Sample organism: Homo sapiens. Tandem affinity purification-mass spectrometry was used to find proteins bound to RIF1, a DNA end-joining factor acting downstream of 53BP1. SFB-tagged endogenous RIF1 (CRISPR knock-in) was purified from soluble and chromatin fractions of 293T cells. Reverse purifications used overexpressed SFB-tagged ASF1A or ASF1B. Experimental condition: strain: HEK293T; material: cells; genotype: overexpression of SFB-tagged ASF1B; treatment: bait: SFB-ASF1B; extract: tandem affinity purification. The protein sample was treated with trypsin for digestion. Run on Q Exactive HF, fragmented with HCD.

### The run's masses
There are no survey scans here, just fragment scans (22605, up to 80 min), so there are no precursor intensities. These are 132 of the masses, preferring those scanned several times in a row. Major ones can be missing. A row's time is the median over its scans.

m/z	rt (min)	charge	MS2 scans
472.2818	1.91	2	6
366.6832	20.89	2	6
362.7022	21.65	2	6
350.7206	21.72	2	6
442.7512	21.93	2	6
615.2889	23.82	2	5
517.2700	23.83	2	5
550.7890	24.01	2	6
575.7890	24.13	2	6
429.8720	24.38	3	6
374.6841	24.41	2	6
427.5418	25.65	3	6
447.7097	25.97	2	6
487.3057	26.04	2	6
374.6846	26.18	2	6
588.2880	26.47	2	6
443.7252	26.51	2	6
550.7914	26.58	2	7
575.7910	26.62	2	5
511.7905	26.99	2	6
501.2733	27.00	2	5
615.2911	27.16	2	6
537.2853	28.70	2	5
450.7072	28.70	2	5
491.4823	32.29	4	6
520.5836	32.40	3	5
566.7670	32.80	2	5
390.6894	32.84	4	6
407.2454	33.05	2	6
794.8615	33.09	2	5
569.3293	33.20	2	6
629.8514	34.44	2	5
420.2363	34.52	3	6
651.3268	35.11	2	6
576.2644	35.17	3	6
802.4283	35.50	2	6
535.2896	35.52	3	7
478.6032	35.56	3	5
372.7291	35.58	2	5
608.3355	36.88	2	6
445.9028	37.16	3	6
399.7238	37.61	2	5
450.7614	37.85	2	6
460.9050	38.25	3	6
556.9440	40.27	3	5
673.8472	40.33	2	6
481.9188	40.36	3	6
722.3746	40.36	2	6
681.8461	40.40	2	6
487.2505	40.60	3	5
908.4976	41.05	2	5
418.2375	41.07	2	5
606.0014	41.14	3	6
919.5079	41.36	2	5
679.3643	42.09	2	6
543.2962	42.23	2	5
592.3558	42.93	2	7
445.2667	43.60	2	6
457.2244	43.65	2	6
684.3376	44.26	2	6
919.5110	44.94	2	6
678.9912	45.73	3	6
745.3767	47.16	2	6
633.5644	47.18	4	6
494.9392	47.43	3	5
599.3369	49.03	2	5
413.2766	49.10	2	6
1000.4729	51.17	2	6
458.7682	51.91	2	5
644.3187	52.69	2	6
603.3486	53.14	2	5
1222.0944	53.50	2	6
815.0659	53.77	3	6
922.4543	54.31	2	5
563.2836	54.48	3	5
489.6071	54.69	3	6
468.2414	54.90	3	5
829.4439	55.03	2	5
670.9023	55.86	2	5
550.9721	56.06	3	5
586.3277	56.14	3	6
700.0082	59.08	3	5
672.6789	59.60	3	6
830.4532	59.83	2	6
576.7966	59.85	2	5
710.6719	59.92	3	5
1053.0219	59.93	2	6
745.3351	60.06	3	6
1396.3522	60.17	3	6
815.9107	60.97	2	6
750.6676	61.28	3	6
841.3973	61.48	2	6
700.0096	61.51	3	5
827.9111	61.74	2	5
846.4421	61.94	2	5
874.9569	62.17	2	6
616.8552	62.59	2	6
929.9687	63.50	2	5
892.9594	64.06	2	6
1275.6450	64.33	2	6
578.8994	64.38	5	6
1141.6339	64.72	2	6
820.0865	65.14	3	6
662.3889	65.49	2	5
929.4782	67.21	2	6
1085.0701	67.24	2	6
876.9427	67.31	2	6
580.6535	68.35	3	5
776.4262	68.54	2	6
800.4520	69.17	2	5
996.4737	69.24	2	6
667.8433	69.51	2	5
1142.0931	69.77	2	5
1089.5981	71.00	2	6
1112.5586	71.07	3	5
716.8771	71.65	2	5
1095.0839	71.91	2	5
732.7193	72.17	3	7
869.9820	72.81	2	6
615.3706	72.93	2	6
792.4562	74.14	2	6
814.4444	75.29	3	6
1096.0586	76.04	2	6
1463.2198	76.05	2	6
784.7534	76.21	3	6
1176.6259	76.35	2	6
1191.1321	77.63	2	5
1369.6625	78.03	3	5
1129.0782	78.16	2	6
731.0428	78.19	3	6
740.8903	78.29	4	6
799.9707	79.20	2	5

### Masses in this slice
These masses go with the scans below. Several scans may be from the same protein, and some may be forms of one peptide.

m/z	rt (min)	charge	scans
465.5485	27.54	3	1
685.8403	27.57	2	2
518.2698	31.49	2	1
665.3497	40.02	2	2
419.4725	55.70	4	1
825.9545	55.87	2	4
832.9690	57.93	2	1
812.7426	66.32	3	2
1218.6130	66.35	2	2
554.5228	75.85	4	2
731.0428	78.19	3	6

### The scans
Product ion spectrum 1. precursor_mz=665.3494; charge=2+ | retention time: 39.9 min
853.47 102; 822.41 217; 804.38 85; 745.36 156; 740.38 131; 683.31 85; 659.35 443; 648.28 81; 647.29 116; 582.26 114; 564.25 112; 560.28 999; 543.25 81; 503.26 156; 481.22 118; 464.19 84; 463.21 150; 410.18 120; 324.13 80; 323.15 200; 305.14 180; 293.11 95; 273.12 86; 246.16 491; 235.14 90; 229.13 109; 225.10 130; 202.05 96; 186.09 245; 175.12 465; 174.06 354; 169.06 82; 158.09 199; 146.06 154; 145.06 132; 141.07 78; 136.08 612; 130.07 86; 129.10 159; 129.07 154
Peak identities: y1 175.12; y6 740.38; y7 853.47; y1-17 158.09; imm Y 136.08
Interpretation: IAYELNSVQHR
Est. probability: 0.55

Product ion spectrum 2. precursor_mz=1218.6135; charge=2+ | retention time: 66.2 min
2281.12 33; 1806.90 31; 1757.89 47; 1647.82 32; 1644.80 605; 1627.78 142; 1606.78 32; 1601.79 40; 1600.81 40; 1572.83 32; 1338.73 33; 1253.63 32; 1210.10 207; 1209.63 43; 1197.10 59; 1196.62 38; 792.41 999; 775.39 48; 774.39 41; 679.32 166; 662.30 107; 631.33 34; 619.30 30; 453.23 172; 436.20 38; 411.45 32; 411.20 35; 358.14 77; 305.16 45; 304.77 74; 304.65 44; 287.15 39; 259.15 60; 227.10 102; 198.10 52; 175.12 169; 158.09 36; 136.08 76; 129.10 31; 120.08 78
Peak identities: y1 175.12; y3 453.23; y5 679.32; y6 792.41; b5 631.33; b11 1253.63; b14 1644.80; b15 1757.89; y1-17 158.09; y2-17 305.16; y3-17 436.20; y5-17 662.30; y6-18 774.39; y6-17 775.39; b2-17 287.15; b14-17 1627.78; prec-17^2 1210.10; PE internal 227.10; PEM internal 358.14; imm F 120.08; imm Y 136.08
Interpretation: RFQAQSLGTTYIYDIPEMFR
Est. probability: 0.90

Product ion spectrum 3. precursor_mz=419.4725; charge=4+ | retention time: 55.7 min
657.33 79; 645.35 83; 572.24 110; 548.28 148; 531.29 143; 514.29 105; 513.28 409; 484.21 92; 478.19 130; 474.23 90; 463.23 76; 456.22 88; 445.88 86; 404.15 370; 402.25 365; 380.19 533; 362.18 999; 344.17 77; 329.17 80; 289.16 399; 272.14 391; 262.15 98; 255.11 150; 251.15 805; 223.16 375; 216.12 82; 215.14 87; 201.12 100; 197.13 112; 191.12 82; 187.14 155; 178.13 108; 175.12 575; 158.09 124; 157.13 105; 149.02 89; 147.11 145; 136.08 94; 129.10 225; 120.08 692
Peak identities: y1 175.12; y2 289.16; y3 402.25; y4 531.29; b2 251.15; b3 404.15; b5 572.24; y1-17 158.09; y2-17 272.14; y4-18 513.28; a2 223.16; imm F 120.08
Interpretation: HLEPALAFQLELNR plus an aluminium ion in place of three protons (+23.958 Da), site not determined
Est. probability: 0.90

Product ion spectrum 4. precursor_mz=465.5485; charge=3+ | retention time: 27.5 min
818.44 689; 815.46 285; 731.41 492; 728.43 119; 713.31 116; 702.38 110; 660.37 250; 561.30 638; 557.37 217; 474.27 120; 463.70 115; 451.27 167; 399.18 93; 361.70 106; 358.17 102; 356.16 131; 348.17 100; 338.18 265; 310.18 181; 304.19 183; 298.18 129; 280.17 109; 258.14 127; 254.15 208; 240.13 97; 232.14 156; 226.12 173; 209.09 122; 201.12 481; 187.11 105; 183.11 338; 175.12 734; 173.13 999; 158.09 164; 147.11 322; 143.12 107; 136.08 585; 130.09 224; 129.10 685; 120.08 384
Peak identities: y1 175.12; y2 338.18; y4^2 304.19; y5^2 361.70; y1-17 158.09; b2-18 226.12; imm F 120.08; imm Y 136.08
Interpretation: DKFEEDRIYR and an aluminium ion in place of three protons (+23.958 Da), position not fixed by the fragments
Est. probability: 0.85

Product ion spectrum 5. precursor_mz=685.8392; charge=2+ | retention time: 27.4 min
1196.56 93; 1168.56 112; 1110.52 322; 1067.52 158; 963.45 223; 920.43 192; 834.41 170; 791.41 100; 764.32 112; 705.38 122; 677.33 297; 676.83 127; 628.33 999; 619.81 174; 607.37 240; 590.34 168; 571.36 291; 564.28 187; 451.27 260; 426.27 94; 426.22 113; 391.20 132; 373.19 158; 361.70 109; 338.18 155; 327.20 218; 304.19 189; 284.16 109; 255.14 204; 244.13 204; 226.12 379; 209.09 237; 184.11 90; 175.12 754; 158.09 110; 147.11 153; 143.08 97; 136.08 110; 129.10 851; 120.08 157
Against scan 4, the neutral mass is about 23.96 Da lighter. Shared peaks include that scan's y1, y2 and y5^2.
Peak identities: y1 175.12; y2 338.18; y3 451.27; y4 607.37; y5^2 361.70; y6^2 426.22; y8^2 564.28; y9^2 628.33; b2 244.13; b3 391.20; b6 764.32; b9 1196.56; y1-17 158.09; y4-17 590.34; y5-17 705.38; y6-17 834.41; y7-17 963.45; y8-17 1110.52; y9-17^2 619.81; b2-18 226.12; b3-18 373.19; a9 1168.56; prec-18^2 676.83; prec-17^2 677.33; imm F 120.08; imm Y 136.08
Interpretation: DKFEEDRIYR
Est. probability: 0.99

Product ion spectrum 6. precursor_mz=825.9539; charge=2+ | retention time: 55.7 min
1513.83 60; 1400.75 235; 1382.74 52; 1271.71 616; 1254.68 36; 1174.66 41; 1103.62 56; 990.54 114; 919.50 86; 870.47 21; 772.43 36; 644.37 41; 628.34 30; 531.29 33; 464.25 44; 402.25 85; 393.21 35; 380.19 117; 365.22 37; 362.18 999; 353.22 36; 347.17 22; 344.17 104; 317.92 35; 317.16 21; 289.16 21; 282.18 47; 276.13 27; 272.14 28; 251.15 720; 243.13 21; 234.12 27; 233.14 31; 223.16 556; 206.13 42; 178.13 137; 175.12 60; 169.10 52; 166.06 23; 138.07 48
Against scan 3, this peptide measures about 23.97 Da lighter. The peaks in common include scan 3's b2, y1, y2, y3 and y4. Moved by the same mass: that scan's b3 to 380.19.
Peak identities: y1 175.12; y2 289.16; y3 402.25; y4 531.29; y5 644.37; y6 772.43; y7 919.50; y8 990.54; y9 1103.62; y10 1174.66; y11 1271.71; y12 1400.75; y13 1513.83; b2 251.15; b3 380.19; y2-17 272.14; y11-17 1254.68; y12-18 1382.74; b2-18 233.14; b3-18 362.18; a2 223.16; PA internal 169.10; LE internal 243.13; FQ internal 276.13; PAL internal 282.18; AFQ internal 347.17; PALA internal 353.22; PALAFQ internal 628.34
Interpretation: HLEPALAFQLELNR
Est. probability: 0.99

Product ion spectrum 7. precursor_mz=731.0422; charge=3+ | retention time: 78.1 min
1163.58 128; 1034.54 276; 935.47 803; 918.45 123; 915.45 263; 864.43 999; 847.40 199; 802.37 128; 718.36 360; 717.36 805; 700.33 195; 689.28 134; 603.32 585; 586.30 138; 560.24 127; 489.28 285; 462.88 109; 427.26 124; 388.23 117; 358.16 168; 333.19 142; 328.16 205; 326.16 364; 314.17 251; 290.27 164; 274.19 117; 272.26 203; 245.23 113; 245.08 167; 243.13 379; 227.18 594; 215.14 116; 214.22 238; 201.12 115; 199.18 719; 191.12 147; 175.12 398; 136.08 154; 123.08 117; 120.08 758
Peak identities: y1 175.12; y2 274.19; y3 388.23; y4 489.28; y5 603.32; y6 717.36; y7 864.43; y8 935.47; y9 1034.54; y10 1163.58; b2 227.18; b8 915.45; y5-17 586.30; y6-17 700.33; y7-17 847.40; y8-17 918.45; a2 199.18; LE-28 internal 215.14; LE internal 243.13; DE internal 245.08; LEA internal 314.17; DEL internal 358.16; LLEA internal 427.26; imm F 120.08
Interpretation: LLLEAMDELEVAFNNTNVR
Est. probability: 0.99

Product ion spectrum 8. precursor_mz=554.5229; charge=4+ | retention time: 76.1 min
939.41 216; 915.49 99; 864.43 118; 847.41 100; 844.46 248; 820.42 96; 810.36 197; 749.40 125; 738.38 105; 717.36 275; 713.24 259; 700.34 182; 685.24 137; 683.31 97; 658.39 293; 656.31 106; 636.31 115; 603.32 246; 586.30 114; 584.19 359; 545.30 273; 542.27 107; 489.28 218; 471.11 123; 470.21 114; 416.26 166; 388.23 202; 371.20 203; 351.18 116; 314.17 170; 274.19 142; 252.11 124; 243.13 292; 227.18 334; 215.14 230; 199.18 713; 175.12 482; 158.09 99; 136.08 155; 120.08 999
Compared with scan 7, the neutral mass is about 23.96 Da heavier. Recurring here: scan 7's b2, y1, y2, y3, y4, y5, y6 and y7. Moved by the same mass: that scan's b8 to 939.41.
Peak identities: y1 175.12; y2 274.19; y3 388.23; y4 489.28; y5 603.32; y6 717.36; y7 864.43; b2 227.18; b7 810.36; b8 939.41; y1-17 158.09; y3-17 371.20; y5-17 586.30; y6-17 700.34; y7-17 847.41; a2 199.18; EL-28 internal 215.14; EL internal 243.13; E(al)AMD internal 471.11; imm F 120.08
Interpretation: LLLEAMDELEVAFNNTNVR with an aluminium ion in place of three protons (+23.958 Da) (unlocalised)
Est. probability: 0.90

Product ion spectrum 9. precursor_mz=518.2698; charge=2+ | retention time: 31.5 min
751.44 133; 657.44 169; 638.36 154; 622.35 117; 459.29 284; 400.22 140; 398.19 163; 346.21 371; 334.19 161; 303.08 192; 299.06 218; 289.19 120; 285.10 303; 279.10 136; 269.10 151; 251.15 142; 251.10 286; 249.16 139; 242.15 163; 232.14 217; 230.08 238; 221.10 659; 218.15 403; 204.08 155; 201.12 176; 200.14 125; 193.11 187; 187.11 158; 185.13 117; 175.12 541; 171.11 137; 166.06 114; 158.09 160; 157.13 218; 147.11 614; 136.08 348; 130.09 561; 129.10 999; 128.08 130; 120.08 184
Peak identities: nothing assigned
Interpretation: no reliable match

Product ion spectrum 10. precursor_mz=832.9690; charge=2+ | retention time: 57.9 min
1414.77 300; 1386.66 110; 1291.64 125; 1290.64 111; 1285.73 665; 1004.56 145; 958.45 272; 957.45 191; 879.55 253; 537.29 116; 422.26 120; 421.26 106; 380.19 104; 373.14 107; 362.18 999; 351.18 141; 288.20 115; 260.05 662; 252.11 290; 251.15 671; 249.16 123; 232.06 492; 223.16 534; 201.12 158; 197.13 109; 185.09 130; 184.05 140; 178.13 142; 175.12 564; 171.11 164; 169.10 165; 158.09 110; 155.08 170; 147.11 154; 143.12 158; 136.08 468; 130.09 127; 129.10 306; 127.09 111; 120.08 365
Peak identities: y1 175.12; y11 1285.73; y12 1414.77; b2 251.15; b3 380.19; y1-17 158.09; b3-18 362.18; a2 223.16; PA internal 169.10; imm F 120.08
Interpretation: HLEPALAFQLE(me)LNR
Est. probability: 0.35

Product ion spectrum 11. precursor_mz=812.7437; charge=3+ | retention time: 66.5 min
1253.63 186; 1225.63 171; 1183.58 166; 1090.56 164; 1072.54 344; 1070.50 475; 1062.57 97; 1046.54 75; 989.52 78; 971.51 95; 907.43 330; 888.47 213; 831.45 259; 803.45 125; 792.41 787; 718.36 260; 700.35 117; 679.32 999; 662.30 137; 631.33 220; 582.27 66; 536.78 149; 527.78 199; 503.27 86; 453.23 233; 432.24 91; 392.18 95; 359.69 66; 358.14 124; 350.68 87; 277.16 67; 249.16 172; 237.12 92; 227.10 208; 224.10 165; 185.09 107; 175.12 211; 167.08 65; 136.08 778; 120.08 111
The same neutral mass as scan 2, in a different charge state and at about the same time. The peaks in common include that scan's b5, b11, y1, y3, y5 and y6.
Peak identities: y1 175.12; y3 453.23; y4 582.27; y5 679.32; y6 792.41; y7 907.43; y8 1070.50; y9 1183.58; b3 432.24; b4 503.27; b5 631.33; b6 718.36; b6^2 359.69; b7 831.45; b8 888.47; b9 989.52; b10 1090.56; b11 1253.63; y5-17 662.30; b6-18 700.35; b6-18^2 350.68; b9-18 971.51; b10-18 1072.54; b10-18^2 536.78; a7 803.45; a10 1062.57; a11 1225.63; PE internal 227.10; YI-28 internal 249.16; YI internal 277.16; PEM internal 358.14; IYD internal 392.18; imm F 120.08; imm Y 136.08
Interpretation: RFQAQSLGTTYIYDIPEMFR
Est. probability: 0.99

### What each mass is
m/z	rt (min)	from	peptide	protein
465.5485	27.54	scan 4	DKFEEDRIYR with an aluminium ion in place of three protons (+23.958 Da); the site is not settled	ACACA
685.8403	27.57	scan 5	DKFEEDRIYR	ACACA
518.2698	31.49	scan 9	no label	-
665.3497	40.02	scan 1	IAYELNSVQHR (uncertain)	ACACA, if the peptide is right
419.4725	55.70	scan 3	HLEPALAFQLELNR, carrying an aluminium ion in place of three protons (+23.958 Da) at an undetermined site	ACACA (or a close relative)
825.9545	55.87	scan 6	HLEPALAFQLELNR	ACACA (or a close relative)
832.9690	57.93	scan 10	HLEPALAFQLE(me)LNR (only a guess)	ACACA (or a close relative), if the peptide is right
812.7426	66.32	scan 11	RFQAQSLGTTYIYDIPEMFR	ACACA
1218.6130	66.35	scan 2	RFQAQSLGTTYIYDIPEMFR	ACACA
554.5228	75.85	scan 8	LLLEAMDELEVAFNNTNVR and an aluminium ion in place of three protons (+23.958 Da), position not fixed by the fragments	ACACA
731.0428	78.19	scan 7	LLLEAMDELEVAFNNTNVR	ACACA

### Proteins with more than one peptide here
- Scans 2, 3, 4, 5, 6, 7, 8 and 11: 4 peptides of Acetyl-CoA carboxylase 1 (ACACA, Q13085). These scans cover residues 1362-1385, 1449-1467 and 1587-1606 of its 2346 residues. 1 of the peptides could also come from a close relative. Scans 1 and 10 may belong here too.